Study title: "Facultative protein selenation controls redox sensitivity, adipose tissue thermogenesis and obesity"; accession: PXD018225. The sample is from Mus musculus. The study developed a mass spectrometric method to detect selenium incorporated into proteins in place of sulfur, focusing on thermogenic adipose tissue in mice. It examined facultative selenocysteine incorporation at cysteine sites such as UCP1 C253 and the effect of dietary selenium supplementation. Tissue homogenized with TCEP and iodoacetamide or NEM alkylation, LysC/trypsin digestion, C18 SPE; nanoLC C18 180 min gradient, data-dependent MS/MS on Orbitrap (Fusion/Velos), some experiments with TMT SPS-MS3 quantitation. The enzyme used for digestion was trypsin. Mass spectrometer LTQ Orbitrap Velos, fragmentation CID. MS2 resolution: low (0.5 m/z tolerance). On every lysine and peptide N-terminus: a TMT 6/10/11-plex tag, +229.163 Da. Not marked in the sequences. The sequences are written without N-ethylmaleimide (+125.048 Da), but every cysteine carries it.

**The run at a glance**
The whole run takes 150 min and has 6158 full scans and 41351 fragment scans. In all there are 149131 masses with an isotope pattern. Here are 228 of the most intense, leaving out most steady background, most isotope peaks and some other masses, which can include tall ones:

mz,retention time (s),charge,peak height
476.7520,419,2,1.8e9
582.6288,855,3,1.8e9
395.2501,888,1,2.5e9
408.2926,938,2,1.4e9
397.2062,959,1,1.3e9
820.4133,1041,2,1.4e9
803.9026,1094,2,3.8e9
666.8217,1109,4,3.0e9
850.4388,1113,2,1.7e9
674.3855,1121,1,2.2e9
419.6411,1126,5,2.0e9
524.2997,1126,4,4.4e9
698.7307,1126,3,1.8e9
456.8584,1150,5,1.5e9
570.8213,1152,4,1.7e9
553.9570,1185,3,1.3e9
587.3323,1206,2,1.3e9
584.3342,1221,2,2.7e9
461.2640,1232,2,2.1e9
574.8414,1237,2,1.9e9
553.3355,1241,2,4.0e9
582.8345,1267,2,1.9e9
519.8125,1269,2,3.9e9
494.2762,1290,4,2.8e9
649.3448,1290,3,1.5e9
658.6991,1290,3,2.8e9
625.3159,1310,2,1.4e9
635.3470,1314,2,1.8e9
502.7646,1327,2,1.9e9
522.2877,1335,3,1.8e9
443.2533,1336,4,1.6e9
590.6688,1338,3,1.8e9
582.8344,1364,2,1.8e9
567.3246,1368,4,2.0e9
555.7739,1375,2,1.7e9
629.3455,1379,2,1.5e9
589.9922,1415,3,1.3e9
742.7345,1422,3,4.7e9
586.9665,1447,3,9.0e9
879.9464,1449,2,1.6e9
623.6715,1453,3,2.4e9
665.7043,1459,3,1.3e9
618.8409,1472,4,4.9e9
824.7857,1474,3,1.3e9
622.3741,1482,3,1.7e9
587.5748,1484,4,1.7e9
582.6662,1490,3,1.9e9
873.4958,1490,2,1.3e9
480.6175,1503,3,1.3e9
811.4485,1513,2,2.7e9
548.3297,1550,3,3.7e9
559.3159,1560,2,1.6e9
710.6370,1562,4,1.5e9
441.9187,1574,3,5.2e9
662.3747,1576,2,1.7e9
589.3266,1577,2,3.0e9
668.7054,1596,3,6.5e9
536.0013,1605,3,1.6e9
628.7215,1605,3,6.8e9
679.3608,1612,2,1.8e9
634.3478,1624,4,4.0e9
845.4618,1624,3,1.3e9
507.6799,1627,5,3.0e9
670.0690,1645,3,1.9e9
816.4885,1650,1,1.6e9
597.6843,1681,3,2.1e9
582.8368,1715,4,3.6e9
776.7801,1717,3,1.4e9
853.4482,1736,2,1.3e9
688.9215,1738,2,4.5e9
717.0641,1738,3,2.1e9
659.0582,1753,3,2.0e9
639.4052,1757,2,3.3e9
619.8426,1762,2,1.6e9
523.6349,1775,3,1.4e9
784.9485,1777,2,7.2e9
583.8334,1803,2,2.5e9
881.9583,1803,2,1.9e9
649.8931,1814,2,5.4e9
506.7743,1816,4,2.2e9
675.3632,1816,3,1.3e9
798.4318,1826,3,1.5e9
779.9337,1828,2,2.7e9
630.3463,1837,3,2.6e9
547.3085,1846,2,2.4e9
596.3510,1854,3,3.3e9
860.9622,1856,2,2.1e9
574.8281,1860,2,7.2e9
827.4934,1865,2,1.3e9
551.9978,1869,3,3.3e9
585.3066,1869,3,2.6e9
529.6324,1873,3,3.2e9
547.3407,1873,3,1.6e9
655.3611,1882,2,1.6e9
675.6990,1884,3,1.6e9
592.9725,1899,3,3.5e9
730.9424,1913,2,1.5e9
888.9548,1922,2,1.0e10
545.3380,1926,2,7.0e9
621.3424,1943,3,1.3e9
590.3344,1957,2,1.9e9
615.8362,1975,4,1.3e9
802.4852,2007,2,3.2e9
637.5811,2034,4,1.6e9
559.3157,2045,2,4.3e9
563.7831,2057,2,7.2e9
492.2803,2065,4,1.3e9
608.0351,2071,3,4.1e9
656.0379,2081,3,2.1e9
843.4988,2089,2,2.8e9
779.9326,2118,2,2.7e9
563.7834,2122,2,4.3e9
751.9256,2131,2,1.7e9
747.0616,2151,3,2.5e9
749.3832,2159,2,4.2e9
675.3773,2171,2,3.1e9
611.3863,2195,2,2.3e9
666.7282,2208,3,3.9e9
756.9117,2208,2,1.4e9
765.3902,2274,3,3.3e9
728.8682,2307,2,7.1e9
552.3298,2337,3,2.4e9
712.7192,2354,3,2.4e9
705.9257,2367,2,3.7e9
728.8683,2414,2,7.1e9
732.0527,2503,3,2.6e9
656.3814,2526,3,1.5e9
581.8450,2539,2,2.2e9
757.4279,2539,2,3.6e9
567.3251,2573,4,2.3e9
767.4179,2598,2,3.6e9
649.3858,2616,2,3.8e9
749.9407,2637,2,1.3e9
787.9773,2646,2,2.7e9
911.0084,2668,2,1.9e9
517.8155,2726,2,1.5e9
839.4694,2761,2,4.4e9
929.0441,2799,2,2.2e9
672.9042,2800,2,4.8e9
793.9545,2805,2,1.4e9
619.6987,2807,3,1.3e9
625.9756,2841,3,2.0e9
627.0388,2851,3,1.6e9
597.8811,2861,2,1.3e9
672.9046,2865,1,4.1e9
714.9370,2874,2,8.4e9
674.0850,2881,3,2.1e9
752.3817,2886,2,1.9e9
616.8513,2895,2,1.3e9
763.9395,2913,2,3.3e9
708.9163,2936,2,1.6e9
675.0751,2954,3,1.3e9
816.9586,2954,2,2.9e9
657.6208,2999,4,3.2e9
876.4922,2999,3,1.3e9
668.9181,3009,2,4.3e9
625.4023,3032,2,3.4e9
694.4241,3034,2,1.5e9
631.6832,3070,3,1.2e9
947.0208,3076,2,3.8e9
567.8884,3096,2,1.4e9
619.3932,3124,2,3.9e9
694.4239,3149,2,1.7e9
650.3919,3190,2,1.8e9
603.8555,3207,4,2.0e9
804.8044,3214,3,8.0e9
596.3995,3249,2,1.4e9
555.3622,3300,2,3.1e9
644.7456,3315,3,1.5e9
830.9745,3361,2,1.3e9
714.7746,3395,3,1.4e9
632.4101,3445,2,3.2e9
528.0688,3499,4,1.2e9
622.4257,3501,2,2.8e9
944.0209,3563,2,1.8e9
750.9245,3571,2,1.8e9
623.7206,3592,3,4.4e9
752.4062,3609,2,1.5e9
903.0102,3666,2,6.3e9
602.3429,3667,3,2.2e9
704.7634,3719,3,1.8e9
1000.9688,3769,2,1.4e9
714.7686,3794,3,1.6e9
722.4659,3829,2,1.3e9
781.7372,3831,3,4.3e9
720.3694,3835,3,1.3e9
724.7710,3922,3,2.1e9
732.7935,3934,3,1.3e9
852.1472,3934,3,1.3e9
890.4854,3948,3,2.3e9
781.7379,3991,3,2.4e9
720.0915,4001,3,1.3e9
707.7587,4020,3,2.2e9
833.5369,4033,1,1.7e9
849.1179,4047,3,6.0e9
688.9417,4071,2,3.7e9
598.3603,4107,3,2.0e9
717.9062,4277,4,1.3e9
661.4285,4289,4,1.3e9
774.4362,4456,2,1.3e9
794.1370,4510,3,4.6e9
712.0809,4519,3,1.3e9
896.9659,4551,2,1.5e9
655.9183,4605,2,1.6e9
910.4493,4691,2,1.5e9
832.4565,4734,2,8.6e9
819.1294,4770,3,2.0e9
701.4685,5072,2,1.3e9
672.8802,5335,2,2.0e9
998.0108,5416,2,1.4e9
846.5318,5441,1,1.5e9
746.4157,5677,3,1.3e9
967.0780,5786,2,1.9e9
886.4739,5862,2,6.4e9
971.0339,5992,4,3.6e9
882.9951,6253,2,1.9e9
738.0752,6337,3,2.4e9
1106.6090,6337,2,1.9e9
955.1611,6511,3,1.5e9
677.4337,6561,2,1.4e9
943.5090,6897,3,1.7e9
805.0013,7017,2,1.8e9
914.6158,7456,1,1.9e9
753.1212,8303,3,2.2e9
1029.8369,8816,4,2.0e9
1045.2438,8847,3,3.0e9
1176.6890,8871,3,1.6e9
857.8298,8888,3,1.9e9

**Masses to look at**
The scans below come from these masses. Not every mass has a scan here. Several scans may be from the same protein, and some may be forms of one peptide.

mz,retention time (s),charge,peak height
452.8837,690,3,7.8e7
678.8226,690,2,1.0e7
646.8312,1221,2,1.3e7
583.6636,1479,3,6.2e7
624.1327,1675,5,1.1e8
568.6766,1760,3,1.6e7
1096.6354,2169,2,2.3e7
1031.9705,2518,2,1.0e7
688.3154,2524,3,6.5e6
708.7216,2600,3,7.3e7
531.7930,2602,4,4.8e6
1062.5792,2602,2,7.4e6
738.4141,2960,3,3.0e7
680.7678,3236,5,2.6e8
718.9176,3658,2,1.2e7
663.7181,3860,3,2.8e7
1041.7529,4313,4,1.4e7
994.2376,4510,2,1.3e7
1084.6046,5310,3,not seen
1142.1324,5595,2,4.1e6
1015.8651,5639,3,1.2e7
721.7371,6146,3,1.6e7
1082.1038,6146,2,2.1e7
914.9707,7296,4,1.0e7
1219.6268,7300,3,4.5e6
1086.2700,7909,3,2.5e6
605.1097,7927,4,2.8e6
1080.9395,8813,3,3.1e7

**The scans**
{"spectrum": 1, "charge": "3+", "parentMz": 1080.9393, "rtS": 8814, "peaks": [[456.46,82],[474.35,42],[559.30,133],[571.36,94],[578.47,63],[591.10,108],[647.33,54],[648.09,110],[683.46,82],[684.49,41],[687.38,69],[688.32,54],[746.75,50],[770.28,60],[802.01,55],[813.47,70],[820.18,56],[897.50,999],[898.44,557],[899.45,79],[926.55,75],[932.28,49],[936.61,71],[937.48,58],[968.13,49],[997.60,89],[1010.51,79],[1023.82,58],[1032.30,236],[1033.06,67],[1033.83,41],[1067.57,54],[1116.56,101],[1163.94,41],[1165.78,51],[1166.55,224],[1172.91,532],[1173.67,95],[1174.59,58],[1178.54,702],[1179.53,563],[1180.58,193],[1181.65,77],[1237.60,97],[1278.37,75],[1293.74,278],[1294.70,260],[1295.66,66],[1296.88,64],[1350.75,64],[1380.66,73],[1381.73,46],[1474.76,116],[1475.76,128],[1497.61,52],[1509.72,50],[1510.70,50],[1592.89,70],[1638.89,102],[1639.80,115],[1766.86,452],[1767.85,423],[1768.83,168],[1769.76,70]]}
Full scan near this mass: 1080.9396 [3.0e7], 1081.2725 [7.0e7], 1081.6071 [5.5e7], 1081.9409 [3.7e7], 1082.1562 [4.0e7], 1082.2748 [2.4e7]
Interpreted peaks: 559.30 y5, 687.38 y6, 897.50 y8, 1010.51 y9, 1178.54 y11, 1474.76 y14, 802.01 y15^2+, 456.46 b2, 683.46 b4, 936.61 b7, 1067.57 b8, 591.10 b9^2+, 1293.74 b10, 1380.66 b11, 1509.72 b12, 1638.89 b13, 1766.86 b14, 968.13 b16^2+, 1032.30 b17^2+, 1116.56 b19^2+, 1172.91 b20^2+, 684.49 b4 iso1, 898.44 y8 iso1, 1179.53 y11 iso1, 1294.70 b10 iso1, 1381.73 b11 iso1, 1475.76 y14 iso1, 1510.70 b12 iso1, 1639.80 b13 iso1, 1767.85 b14 iso1
Proposed sequence: IINLGPVMLISEEQPAQPALPIQPEGTR (prob. 99%)

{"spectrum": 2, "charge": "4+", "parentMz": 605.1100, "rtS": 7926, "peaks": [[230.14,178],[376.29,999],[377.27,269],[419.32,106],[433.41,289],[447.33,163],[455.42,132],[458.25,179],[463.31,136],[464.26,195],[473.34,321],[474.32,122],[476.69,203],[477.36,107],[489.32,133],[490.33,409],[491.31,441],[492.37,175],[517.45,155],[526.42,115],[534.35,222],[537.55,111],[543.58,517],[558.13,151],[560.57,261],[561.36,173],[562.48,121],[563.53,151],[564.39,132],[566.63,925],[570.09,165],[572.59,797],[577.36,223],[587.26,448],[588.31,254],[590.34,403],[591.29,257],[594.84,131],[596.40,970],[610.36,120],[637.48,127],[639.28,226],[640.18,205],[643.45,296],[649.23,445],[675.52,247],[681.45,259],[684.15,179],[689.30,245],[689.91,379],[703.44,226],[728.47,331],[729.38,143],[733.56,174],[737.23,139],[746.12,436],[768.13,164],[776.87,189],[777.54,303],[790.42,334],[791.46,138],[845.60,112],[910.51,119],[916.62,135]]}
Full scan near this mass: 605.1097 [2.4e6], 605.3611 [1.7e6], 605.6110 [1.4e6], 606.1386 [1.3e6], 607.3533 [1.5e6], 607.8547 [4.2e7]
Interpreted peaks: 376.29 y1, 491.31 y2, 590.34 y3, 703.44 y4, 790.42 y5, 464.26 y6^2+, 684.15 y10^2+, 733.56 y11^2+, 845.60 y13^2+, 728.47 b4, 433.41 b5^2+, 526.42 b7^2+, 746.12 b11^2+, 543.58 b12^3+, 572.59 b13^3+, 910.51 y6-NH3, 377.27 y1 iso1, 492.37 y2 iso1, 729.38 b4 iso1, 791.46 y5 iso1
Proposed sequence: VWNVHSVLNVLHSLVDK (prob. 99%)

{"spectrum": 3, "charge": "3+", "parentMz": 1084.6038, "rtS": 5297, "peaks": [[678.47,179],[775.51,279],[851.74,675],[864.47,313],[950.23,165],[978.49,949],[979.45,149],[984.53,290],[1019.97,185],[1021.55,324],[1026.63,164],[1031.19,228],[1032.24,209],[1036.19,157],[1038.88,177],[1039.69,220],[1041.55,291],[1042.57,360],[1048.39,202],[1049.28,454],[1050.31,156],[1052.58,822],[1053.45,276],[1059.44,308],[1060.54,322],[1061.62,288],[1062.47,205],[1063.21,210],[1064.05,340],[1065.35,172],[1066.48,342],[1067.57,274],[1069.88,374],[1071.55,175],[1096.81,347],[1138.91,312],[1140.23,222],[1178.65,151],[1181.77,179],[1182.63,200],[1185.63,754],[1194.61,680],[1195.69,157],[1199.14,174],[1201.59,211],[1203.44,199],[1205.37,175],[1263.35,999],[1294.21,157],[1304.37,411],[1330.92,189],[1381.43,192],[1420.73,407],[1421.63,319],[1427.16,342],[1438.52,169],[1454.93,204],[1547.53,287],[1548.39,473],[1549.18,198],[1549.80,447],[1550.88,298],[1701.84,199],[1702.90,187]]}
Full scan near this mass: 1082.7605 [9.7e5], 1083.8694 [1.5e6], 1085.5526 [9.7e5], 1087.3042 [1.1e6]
Interpreted peaks: 1059.44 y6, 1701.84 y10, 851.74 y10^2+, 1194.61 y14^2+, 1330.92 y17^2+, 1381.43 y18^2+, 1454.93 y19^2+, 864.47 b6, 1549.80 b10, 775.51 b10^2+, 1096.81 b14^2+, 1438.52 b19^2+, 1041.55 y6-H2O, 1060.54 b8-NH3, 1550.88 b10 iso1, 1702.90 y10 iso1
Proposed sequence: IFTTGDVNKDGKLDFEEFMK as its M+1 isotope (prob. 60%)

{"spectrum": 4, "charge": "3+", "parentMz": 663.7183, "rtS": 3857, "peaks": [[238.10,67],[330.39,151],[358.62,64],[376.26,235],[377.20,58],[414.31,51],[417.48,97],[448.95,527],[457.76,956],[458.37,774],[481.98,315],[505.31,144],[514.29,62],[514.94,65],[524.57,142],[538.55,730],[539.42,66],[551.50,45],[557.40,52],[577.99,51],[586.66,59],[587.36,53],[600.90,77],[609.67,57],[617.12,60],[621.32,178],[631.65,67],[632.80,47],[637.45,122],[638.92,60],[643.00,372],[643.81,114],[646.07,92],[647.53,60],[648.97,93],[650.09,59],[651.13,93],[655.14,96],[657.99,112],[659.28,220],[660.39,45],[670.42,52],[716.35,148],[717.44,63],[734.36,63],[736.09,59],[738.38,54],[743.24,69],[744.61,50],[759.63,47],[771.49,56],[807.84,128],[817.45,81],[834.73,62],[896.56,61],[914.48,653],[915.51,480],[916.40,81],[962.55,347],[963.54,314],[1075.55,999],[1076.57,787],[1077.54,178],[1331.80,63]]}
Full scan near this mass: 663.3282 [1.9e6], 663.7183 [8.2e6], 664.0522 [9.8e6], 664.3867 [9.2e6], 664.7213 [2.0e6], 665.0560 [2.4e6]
Interpreted peaks: 376.26 y1, 505.31 y2, 659.28 y4, 330.39 y4^2+, 716.35 y5, 358.62 y5^2+, 817.45 y6, 914.48 y7, 457.76 y7^2+, 514.29 y8^2+, 557.40 b3, 670.42 b4, 417.48 b5^2+, 962.55 b6, 481.98 b6^2+, 1075.55 b7, 538.55 b7^2+, 637.45 b9^2+, 896.56 y7-H2O, 448.95 y7-H2O^2+, 577.99 b8-H2O^2+, 657.99 p-H2O^3+, 377.20 y1 iso1, 717.44 y5 iso1, 915.51 y7 iso1, 1076.57 b7 iso1
Proposed sequence: EVVLYEIPTGPGEK (prob. 99%)

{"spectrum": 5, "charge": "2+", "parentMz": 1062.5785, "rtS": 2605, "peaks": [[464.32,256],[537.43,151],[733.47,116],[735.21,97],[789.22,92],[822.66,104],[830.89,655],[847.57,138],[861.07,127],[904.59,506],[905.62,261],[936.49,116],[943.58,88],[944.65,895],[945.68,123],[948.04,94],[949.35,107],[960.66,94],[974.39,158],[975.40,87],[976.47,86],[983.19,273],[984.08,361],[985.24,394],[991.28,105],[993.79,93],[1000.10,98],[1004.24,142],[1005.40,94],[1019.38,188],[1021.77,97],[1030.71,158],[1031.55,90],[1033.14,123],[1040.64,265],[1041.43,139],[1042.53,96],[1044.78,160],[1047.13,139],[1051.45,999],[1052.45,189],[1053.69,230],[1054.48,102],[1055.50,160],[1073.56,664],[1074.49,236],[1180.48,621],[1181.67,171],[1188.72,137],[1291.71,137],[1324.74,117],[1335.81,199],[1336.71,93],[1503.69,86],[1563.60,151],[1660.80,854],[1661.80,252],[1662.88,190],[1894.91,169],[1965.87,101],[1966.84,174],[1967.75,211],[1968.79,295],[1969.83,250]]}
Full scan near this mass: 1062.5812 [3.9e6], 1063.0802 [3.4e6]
Interpreted peaks: 733.47 y2, 847.57 y3, 944.65 y4, 1073.56 y5, 537.43 y5^2+, 1188.72 y6, 1335.81 y7, 1660.80 y9, 830.89 y9^2+, 904.59 y10^2+, 464.32 b2, 789.22 b4, 936.49 b5, 1051.45 b6, 1180.48 b7, 1053.69 p-H2O^2+, 945.68 y4 iso1, 1052.45 b6 iso1, 1074.49 y5 iso1, 1181.67 b7 iso1, 1336.71 y7 iso1, 1661.80 y9 iso1
Proposed sequence: SFPCFDEPNKK (prob. 99%)

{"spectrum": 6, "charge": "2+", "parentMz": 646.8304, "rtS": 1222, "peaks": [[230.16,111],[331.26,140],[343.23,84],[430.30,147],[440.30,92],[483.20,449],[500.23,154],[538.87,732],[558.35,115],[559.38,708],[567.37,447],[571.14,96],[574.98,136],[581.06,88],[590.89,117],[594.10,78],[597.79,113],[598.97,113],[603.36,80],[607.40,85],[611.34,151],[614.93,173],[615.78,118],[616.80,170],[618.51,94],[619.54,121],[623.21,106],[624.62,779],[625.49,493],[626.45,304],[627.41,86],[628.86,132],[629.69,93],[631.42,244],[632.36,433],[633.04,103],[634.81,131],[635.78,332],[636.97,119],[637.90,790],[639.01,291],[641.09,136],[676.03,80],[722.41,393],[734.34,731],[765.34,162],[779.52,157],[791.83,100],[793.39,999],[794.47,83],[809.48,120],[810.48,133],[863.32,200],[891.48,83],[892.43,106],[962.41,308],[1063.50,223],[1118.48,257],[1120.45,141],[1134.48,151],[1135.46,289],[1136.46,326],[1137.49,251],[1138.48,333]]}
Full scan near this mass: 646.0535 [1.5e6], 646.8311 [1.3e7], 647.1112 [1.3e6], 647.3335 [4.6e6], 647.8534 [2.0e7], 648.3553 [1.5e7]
Interpreted peaks: 500.23 y3, 571.14 y4, 734.34 y5, 863.32 y6, 962.41 y7, 331.26 b1, 430.30 b2, 559.38 b3, 722.41 b4, 793.39 b5, 1118.48 b7, 483.20 y3-NH3, 637.90 p-H2O^2+, 794.47 b5 iso1
Proposed sequence: TVEYAPCR (prob. 99%)

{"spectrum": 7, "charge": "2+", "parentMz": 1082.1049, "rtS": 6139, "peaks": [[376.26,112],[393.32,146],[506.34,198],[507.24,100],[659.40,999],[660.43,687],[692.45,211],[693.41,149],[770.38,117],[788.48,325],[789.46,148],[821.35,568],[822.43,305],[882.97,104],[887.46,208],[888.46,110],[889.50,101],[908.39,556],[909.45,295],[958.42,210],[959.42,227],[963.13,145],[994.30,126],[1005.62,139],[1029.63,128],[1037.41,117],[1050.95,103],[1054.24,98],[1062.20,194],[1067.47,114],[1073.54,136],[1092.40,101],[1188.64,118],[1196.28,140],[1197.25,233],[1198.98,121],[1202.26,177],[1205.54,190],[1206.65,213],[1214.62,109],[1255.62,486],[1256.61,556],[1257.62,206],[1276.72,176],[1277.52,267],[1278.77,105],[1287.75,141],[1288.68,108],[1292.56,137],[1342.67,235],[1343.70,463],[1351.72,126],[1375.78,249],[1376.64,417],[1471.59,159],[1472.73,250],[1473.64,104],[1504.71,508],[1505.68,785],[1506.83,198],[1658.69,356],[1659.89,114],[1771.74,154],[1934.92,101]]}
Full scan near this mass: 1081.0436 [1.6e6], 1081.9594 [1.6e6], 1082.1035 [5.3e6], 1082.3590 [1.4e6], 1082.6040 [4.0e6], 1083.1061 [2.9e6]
Interpreted peaks: 376.26 y1, 659.40 y3, 788.48 y4, 887.46 y5, 958.42 y6, 1255.62 y9, 1342.67 y10, 1471.59 y11, 506.34 b2, 692.45 b3, 821.35 b4, 908.39 b5, 1092.40 b7, 1205.54 b8, 1276.72 b9, 1375.78 b10, 1504.71 b11, 770.38 y4-H2O, 789.46 y4 iso1, 822.43 b4 iso1, 888.46 y5 iso1, 909.45 b5 iso1
Proposed sequence: YLWESPSLAVEPWK (prob. 99%)

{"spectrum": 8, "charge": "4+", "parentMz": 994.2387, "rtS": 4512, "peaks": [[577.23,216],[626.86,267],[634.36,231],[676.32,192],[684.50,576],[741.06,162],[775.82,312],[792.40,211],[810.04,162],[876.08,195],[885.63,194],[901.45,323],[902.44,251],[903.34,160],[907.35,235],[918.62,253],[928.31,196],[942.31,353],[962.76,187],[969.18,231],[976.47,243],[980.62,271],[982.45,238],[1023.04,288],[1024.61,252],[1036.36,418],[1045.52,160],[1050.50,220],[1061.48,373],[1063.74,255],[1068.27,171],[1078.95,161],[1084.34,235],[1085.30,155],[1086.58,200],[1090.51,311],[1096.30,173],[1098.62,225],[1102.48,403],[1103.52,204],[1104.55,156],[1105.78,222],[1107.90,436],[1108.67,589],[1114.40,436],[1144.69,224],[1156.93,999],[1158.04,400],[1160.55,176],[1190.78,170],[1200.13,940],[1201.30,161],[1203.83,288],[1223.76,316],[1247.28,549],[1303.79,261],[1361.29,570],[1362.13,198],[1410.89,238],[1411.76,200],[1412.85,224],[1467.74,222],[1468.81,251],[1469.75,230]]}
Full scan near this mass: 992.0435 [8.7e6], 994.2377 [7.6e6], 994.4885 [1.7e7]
Interpreted peaks: 634.36 y3, 792.40 y5, 907.35 y6, 1036.36 y7, 980.62 y15^2+, 1102.48 y17^2+, 1203.83 y19^2+, 1247.28 y20^2+, 1361.29 y22^2+, 1410.89 y23^2+, 1467.74 y24^2+, 577.23 b8^2+, 626.86 b9^2+, 684.50 b10^2+, 741.06 b11^2+, 885.63 b14^2+, 1190.78 b19^2+, 918.62 b22^3+, 1412.85 b23^2+, 942.31 b23^3+, 1023.04 b25^3+, 1061.48 b26^3+, 1090.51 b27^3+, 1156.93 b29^3+, 1200.13 b30^3+, 1303.79 y21^2+ or b21-H2O^2+
Proposed sequence: SLEETLHNVDLSSDDELPRDEEALEDSAEEK as its M+1 isotope (prob. 99%)

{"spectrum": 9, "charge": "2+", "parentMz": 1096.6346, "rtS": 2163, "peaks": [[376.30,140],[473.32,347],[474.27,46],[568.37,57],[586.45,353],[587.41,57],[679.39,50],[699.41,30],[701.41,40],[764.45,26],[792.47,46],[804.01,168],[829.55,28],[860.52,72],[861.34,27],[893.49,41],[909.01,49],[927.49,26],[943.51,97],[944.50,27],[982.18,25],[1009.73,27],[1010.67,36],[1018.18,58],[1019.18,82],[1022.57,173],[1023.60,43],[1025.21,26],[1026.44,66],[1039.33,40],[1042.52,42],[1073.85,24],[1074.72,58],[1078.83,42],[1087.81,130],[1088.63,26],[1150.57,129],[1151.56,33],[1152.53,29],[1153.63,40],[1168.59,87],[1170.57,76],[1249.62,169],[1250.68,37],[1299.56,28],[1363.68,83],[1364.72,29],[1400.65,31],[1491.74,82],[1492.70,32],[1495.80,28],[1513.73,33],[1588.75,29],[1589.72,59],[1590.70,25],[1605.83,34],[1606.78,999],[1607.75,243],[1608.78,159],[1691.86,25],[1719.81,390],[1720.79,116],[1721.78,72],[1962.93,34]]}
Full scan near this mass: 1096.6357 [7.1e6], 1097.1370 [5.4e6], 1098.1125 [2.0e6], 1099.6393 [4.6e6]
Interpreted peaks: no ion series assigned
Proposed sequence: no confident match

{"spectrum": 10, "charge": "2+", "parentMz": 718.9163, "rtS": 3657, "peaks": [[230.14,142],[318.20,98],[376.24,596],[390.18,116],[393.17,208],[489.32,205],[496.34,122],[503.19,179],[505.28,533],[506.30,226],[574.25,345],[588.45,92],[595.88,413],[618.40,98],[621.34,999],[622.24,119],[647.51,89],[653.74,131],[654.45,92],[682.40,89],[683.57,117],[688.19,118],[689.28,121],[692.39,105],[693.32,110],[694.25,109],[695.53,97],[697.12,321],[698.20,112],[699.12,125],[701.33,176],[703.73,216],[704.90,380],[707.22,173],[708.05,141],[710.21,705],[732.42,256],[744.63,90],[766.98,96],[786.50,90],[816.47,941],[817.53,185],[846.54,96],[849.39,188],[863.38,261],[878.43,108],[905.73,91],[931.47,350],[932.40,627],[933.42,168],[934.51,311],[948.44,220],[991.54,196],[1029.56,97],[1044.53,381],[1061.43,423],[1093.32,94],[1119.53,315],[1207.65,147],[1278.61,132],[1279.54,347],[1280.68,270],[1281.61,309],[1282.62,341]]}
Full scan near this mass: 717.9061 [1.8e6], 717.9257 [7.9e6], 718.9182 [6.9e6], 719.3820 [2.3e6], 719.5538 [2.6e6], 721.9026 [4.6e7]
Interpreted peaks: 376.24 y1, 489.32 y2, 588.45 y3, 816.47 y4, 931.47 y5, 1044.53 y6, 393.17 b1, 506.30 b2, 621.34 b3, 849.39 b4, 948.44 b5, 1061.43 b6, 710.21 p-H2O^2+, 622.24 b3 iso1, 817.53 y4 iso1
Proposed sequence: YLDCVIK (prob. 99%)

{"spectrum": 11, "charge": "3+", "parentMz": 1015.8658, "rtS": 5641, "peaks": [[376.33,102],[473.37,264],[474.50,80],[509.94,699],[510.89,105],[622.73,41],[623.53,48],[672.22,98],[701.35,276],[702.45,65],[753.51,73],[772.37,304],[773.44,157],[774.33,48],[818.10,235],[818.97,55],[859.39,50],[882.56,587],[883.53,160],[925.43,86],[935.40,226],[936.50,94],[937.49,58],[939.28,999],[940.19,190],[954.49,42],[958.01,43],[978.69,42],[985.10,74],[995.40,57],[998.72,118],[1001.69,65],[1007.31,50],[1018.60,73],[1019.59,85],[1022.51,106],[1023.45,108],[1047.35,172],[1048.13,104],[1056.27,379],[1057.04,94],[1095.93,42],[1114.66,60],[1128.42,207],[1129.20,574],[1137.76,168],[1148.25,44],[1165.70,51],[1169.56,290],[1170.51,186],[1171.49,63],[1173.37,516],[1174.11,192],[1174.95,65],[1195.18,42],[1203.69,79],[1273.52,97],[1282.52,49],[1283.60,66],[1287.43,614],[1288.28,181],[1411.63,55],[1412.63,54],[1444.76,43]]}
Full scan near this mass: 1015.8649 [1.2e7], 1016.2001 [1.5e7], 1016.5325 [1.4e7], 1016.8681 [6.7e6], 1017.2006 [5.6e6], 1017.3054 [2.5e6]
Interpreted peaks: 376.33 y1, 473.37 y2, 701.35 y3, 772.37 y4, 935.40 y5, 1022.51 y6, 1169.56 y7, 1282.52 y8, 1411.63 y9, 1018.60 b5, 509.94 b5^2+, 753.51 b9^2+, 818.10 b10^2+, 882.56 b11^2+, 939.28 b12^2+, 1056.27 b14^2+, 1137.76 b15^2+, 1173.37 b16^2+, 1287.43 b17^2+, 474.50 y2 iso1, 702.45 y3 iso1, 773.44 y4 iso1, 936.50 y5 iso1, 1170.51 y7 iso1, 1412.63 y9 iso1
Proposed sequence: MQKGDPQVYEELFSYACPK (prob. 99%)

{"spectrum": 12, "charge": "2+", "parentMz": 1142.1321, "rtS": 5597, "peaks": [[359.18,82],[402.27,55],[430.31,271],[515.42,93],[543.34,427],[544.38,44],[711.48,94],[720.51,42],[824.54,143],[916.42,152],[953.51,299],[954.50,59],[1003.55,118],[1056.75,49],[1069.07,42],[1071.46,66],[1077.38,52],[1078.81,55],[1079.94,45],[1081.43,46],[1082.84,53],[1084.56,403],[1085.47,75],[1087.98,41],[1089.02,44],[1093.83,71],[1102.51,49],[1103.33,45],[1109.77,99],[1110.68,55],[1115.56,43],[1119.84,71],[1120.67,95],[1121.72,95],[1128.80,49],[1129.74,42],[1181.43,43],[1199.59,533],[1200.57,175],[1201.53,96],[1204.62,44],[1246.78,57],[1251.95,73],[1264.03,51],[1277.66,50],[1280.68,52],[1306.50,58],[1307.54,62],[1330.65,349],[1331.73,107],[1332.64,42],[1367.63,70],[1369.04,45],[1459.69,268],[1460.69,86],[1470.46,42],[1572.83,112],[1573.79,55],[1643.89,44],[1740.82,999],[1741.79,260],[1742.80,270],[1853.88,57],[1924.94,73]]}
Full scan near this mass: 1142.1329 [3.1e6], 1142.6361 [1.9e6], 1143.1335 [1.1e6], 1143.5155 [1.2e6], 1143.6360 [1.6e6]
Interpreted peaks: 720.51 y6, 916.42 y8, 1003.55 y9, 1102.51 y10, 1199.59 y11, 1330.65 y12, 1459.69 y13, 1572.83 y14, 1643.89 y15, 1740.82 y16, 1853.88 y17, 1924.94 y18, 359.18 b1, 430.31 b2, 543.34 b3, 711.48 b5, 824.54 b6, 953.51 b7, 1084.56 b8, 1280.68 b10, 1367.63 b11, 402.27 a2, 515.42 a3, 544.38 b3 iso1, 954.50 b7 iso1, 1200.57 y11 iso1, 1331.73 y12 iso1, 1460.69 y13 iso1, 1573.79 y14 iso1, 1741.79 y16 iso1
Proposed sequence: EALPALEMPVSPVTTTEIR (prob. 99%)

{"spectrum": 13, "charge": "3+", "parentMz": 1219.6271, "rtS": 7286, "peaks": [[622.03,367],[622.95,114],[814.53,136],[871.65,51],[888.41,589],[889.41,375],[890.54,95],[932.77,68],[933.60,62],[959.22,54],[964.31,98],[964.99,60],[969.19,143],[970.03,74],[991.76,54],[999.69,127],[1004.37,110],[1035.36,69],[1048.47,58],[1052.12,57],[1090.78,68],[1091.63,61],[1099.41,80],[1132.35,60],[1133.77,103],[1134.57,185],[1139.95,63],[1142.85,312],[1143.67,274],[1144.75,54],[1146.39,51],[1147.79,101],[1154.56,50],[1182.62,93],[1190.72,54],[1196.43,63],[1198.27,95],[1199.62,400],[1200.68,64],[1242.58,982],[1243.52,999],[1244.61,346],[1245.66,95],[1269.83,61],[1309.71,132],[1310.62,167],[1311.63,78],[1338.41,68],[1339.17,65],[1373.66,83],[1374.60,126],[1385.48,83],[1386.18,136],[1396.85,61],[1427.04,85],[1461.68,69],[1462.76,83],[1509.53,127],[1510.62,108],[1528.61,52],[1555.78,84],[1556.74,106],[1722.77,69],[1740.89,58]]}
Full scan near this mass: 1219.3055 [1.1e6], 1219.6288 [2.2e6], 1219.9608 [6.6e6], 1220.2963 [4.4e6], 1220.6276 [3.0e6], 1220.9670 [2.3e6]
Interpreted peaks: 814.53 y5, 1048.47 y7, 1242.58 y9, 622.03 y9^2+, 1373.66 y10, 959.22 y15^2+, 1385.48 y23^2+, 888.41 b7, 1555.78 b13, 1740.89 b15, 964.31 b16^2+, 999.69 b17^2+, 1099.41 b19^2+, 1142.85 b20^2+, 1182.62 b10-H2O, 1133.77 b20-H2O^2+, 889.41 b7 iso1
Proposed sequence: STGLNSVPSQILEGQWAAQSMPPSFGYSMK (prob. 90%)

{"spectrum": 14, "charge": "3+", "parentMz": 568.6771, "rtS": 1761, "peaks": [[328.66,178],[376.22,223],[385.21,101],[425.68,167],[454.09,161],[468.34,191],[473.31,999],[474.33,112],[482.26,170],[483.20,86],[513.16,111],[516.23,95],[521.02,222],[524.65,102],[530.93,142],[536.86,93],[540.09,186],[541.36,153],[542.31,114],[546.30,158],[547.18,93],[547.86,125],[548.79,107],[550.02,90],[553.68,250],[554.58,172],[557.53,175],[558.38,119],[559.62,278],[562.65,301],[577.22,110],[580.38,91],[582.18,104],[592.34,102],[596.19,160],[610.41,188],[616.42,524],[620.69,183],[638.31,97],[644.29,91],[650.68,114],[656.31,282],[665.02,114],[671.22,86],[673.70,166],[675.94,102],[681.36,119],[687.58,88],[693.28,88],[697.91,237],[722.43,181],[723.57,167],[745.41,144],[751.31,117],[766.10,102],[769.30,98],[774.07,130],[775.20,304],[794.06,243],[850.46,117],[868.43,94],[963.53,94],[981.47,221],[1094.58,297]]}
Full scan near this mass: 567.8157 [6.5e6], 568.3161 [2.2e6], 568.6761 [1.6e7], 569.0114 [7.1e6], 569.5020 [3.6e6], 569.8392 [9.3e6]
Interpreted peaks: 376.22 y1, 473.31 y2, 610.41 y3, 868.43 b6, 981.47 b7, 1094.58 b8, 547.86 b8^2+, 616.42 b9^2+, 665.02 b10^2+, 592.34 y3-H2O, 850.46 b6-H2O, 963.53 b7-H2O, 474.33 y2 iso1
Proposed sequence: STYSISIIHPK (prob. 95%)

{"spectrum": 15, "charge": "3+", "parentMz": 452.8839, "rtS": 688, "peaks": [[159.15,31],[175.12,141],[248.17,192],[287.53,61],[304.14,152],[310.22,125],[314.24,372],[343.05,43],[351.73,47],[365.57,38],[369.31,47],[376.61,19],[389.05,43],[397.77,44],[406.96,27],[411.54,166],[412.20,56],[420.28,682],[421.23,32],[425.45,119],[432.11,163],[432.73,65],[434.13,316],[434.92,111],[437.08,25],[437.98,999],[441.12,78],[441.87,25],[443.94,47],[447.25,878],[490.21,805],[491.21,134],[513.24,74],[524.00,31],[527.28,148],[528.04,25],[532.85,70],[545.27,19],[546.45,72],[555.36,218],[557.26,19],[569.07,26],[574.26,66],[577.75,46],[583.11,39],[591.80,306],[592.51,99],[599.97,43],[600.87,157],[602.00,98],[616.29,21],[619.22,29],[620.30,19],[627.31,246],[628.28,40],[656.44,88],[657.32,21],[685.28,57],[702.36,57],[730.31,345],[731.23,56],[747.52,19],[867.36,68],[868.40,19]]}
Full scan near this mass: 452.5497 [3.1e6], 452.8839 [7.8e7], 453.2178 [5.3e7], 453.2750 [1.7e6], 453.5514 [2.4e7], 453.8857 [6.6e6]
Interpreted peaks: 175.12 y1, 304.14 y2, 490.21 y3, 627.31 y4, 314.24 y4^2+, 545.27 b2, 730.31 b4, 867.36 b5, 434.13 b5^2+, 591.80 b7^2+, 425.45 b5-H2O^2+, 574.26 a3, 527.28 b6^2+ or b2-H2O, 447.25 p-H2O^3+, 159.15 imm W, 491.21 y3 iso1, 628.28 y4 iso1, 731.23 b4 iso1, 868.40 b5 iso1
Proposed sequence: CSGQHWER (prob. 99%)

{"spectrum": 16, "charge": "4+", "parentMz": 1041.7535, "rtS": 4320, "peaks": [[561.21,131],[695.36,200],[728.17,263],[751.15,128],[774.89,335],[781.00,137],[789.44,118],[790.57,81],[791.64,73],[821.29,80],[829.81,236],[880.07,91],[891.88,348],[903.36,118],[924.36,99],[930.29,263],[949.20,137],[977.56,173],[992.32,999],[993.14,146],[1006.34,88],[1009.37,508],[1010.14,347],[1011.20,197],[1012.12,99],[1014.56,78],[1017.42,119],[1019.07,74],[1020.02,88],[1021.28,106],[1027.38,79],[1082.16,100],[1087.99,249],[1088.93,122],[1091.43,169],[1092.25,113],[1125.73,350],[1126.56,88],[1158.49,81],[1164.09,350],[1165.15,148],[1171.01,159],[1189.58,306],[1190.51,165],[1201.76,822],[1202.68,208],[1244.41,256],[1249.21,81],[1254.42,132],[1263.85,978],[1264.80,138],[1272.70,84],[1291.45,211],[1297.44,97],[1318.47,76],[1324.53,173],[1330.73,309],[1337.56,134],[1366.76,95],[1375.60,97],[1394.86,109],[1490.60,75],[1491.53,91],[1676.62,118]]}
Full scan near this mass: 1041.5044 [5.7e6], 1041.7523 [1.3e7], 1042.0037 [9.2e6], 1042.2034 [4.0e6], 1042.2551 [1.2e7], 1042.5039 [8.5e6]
Interpreted peaks: 561.21 y4, 789.44 y6, 1017.42 y8, 1189.58 y10, 1375.60 y12, 1490.60 y13, 1676.62 y15, 695.36 b4, 977.56 b15^2+, 1091.43 b17^2+, 728.17 b17^3+, 1171.01 b19^2+, 781.00 b19^3+, 1244.41 b20^2+, 1337.56 b22^2+, 891.88 b22^3+, 1394.86 b23^2+, 930.29 b23^3+, 992.32 b25^3+, 1087.99 b28^3+, 1125.73 b29^3+, 1164.09 b30^3+, 1201.76 b31^3+, 1297.44 b33^3+, 1330.73 b34^3+, 1263.85 b32^3+ or b21-H2O^2+, 1272.70 b21^2+ or a9, 1190.51 y10 iso1
Proposed sequence: NLHTHHFPSPLSNNQEVSAFGEDGEGDDLDLWTVR as its M+1 isotope (prob. 90%)

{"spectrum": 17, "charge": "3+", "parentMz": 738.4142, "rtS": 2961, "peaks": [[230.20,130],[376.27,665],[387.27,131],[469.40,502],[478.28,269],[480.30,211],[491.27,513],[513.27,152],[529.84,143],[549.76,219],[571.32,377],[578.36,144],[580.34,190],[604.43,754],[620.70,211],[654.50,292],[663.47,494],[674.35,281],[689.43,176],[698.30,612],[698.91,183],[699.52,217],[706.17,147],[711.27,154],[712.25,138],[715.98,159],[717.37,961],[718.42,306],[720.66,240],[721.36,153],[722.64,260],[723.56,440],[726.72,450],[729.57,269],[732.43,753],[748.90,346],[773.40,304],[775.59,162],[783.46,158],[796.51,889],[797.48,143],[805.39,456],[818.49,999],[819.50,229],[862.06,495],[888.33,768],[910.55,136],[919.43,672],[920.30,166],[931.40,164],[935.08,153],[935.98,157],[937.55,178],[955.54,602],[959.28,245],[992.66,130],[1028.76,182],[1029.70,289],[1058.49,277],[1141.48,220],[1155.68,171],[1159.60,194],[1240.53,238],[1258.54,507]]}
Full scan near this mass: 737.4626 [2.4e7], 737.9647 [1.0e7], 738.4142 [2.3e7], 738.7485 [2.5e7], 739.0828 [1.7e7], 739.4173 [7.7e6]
Interpreted peaks: 376.27 y1, 491.27 y2, 604.43 y3, 717.37 y4, 818.49 y5, 955.54 y6, 478.28 y6^2+, 1155.68 y8, 578.36 y8^2+, 663.47 y10^2+, 721.36 y11^2+, 935.08 y15^2+, 230.20 b2^2+, 674.35 b4, 773.40 b5, 888.33 b6, 1058.49 b8, 529.84 b8^2+, 1159.60 b9, 580.34 b9^2+, 1258.54 b10, 698.30 b11^2+, 748.90 b12^2+, 805.39 b13^2+, 862.06 b14^2+, 919.43 b15^2+, 937.55 y6-H2O, 654.50 y10-H2O^2+, 571.32 b9-H2O^2+, 689.43 b11-H2O^2+, 796.51 b13-H2O^2+, 910.55 b15-H2O^2+, 931.40 a7, 732.43 p-H2O^3+, 718.42 y4 iso1, 819.50 y5 iso1
Proposed sequence: DNSQVN[+0.9840]AVTVHTLLDK (prob. 98%)

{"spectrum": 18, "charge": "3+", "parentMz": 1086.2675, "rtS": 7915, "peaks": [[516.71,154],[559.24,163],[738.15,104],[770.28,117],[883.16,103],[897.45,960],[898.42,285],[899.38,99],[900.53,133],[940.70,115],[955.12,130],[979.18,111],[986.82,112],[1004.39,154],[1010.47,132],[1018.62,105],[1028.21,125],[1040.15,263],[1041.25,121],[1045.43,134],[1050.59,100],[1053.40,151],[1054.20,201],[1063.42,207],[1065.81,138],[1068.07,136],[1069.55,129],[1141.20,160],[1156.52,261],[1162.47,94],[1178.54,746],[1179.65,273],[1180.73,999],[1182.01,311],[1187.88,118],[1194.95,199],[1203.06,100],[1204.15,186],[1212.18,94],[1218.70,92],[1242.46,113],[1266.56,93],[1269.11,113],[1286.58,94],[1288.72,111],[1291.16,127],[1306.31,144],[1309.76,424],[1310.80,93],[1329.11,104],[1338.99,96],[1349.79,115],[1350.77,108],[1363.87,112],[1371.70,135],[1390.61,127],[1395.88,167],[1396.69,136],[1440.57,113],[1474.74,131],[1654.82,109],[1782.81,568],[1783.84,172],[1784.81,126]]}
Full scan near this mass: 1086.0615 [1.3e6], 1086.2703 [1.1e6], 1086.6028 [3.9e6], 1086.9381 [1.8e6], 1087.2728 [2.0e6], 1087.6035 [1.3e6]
Relative to scan 1, this peptide measures about 15.98 Da heavier. The peaks in common include that scan's y5, y8, y9, y11 and y14. Shifted by that mass, divided by the ion's charge: scan 1's b10 to 1309.76, b13 to 1654.82, b14 to 1782.81, b17^2+ to 1040.15, b20^2+ to 1180.73.
Interpreted peaks: 559.24 y5, 897.45 y8, 1010.47 y9, 1178.54 y11, 1474.74 y14, 738.15 y14^2+, 1309.76 b10, 1654.82 b13, 1782.81 b14, 940.70 b15^2+, 1040.15 b17^2+, 1180.73 b20^2+, 1349.79 b23^2+, 1063.42 y10-H2O, 898.42 y8 iso1, 1310.80 b10 iso1, 1783.84 b14 iso1
Proposed sequence: IINLGPVM[+15.9949]LISEEQPAQPALPIQPEGTR (prob. 90%)

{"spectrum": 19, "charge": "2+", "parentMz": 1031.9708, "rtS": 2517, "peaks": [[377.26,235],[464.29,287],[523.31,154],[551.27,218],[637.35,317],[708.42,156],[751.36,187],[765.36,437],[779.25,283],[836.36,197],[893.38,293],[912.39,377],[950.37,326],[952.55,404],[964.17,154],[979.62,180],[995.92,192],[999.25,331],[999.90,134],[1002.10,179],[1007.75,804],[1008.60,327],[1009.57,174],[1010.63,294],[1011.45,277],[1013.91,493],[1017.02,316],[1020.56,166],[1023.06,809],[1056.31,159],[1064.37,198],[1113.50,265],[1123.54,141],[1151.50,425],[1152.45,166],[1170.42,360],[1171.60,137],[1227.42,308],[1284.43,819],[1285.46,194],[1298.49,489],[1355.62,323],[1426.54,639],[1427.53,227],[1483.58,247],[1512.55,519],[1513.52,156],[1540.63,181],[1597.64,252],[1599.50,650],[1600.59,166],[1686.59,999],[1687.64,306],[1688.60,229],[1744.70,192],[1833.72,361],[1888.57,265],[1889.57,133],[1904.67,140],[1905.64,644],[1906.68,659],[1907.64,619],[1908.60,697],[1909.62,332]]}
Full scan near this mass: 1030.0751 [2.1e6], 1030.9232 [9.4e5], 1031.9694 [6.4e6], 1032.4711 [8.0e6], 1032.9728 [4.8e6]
Interpreted peaks: 637.35 y7, 708.42 y8, 765.36 y9, 912.39 y10, 999.25 y11, 1056.31 y12, 1113.50 y13, 1170.42 y14, 1227.42 y15, 1284.43 y16, 1512.55 y17, 1599.50 y18, 1686.59 y19, 377.26 b1, 464.29 b2, 551.27 b3, 779.25 b4, 836.36 b5, 893.38 b6, 950.37 b7, 1064.37 b9, 1151.50 b10, 1298.49 b11, 1355.62 b12, 1426.54 b13, 1483.58 b14, 1540.63 b15, 1597.64 b16, 1744.70 b17, 1888.57 b19, 751.36 a4, 523.31 y5 or a3, 1023.06 p-H2O^2+, 1152.45 b10 iso1, 1171.60 y14 iso1, 1285.46 y16 iso1, 1427.53 b13 iso1, 1513.52 y17 iso1, 1600.59 y18 iso1, 1687.64 y19 iso1, 1889.57 b19 iso1
Proposed sequence: FSSCGGGGGSFGAGGGFGSR (prob. 99%)

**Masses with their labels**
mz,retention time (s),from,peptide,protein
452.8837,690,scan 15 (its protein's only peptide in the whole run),CSGQHWER,Sdf2l1 (rests on one peptide)
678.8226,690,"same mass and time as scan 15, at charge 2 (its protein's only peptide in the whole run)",CSGQHWER,Sdf2l1 (rests on one peptide)
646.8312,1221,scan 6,TVEYAPCR,Itgav
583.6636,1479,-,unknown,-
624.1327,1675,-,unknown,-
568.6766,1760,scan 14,STYSISIIHPK,Enpep
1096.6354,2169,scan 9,unknown,-
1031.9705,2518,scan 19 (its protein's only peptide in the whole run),FSSCGGGGGSFGAGGGFGSR,"KRT1 of Homo sapiens (or a close relative), a contaminant (rests on one peptide)"
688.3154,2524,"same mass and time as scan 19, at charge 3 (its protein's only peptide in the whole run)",FSSCGGGGGSFGAGGGFGSR,"KRT1 of Homo sapiens (or a close relative), a contaminant (rests on one peptide)"
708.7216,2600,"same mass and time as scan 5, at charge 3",SFPCFDEPNKK,Enpep
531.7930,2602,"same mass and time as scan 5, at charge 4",SFPCFDEPNKK,Enpep
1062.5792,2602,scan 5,SFPCFDEPNKK,Enpep
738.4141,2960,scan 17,DNSQVN[+0.9840]AVTVHTLLDK,Cavin2
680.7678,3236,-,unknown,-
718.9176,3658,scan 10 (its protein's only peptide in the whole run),YLDCVIK,Cyp26b1 (or a close relative) (rests on one peptide)
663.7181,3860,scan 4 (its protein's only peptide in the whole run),EVVLYEIPTGPGEK,Vars2 (rests on one peptide)
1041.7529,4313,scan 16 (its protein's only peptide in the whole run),NLHTHHFPSPLSNNQEVSAFGEDGEGDDLDLWTVR as its M+1 isotope,Sdf2l1 (rests on one peptide)
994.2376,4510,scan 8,SLEETLHNVDLSSDDELPRDEEALEDSAEEK as its M+1 isotope,Cavin2
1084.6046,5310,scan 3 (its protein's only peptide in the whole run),IFTTGDVNKDGKLDFEEFMK as its M+1 isotope (uncertain),"Slc25a24, if the peptide is right (rests on one peptide)"
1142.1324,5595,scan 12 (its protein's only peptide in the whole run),EALPALEMPVSPVTTTEIR,Twnk (rests on one peptide)
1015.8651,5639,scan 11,MQKGDPQVYEELFSYACPK,Eif3l
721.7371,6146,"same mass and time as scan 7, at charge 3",YLWESPSLAVEPWK,Elp1
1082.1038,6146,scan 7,YLWESPSLAVEPWK,Elp1
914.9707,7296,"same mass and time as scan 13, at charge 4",STGLNSVPSQILEGQWAAQSMPPSFGYSMK,Itgav
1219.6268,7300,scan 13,STGLNSVPSQILEGQWAAQSMPPSFGYSMK,Itgav
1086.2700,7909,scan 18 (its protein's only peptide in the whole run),IINLGPVM[+15.9949]LISEEQPAQPALPIQPEGTR,Pip4p2 (rests on one peptide)
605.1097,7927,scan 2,VWNVHSVLNVLHSLVDK,Eif3l
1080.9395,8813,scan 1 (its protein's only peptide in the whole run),IINLGPVMLISEEQPAQPALPIQPEGTR,Pip4p2 (rests on one peptide)

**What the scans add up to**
- Scans 2 and 11: 2 peptides of Eukaryotic translation initiation factor 3 subunit L (Eif3l, Q8QZY1). These scans cover residues 221-237 and 401-419 of its 564 residues.
- Scans 5 and 14: 2 peptides of Glutamyl aminopeptidase (Enpep, P16406). These scans cover residues 222-243 of its 945 residues.
- Scans 6 and 13: 2 peptides of Integrin alpha-V (Itgav, P43406). These scans cover residues 166-173 and 410-439 of its 1044 residues.
- Scans 8 and 17: 2 peptides of Caveolae-associated protein 2 (Cavin2, Q63918). These scans cover residues 49-64 and 192-222 of its 418 residues.
- Scans 15 and 16: 2 peptides of Stromal cell-derived factor 2-like protein 1 (Sdf2l1, Q9ESP1). These scans cover residues 114-156 of its 221 residues.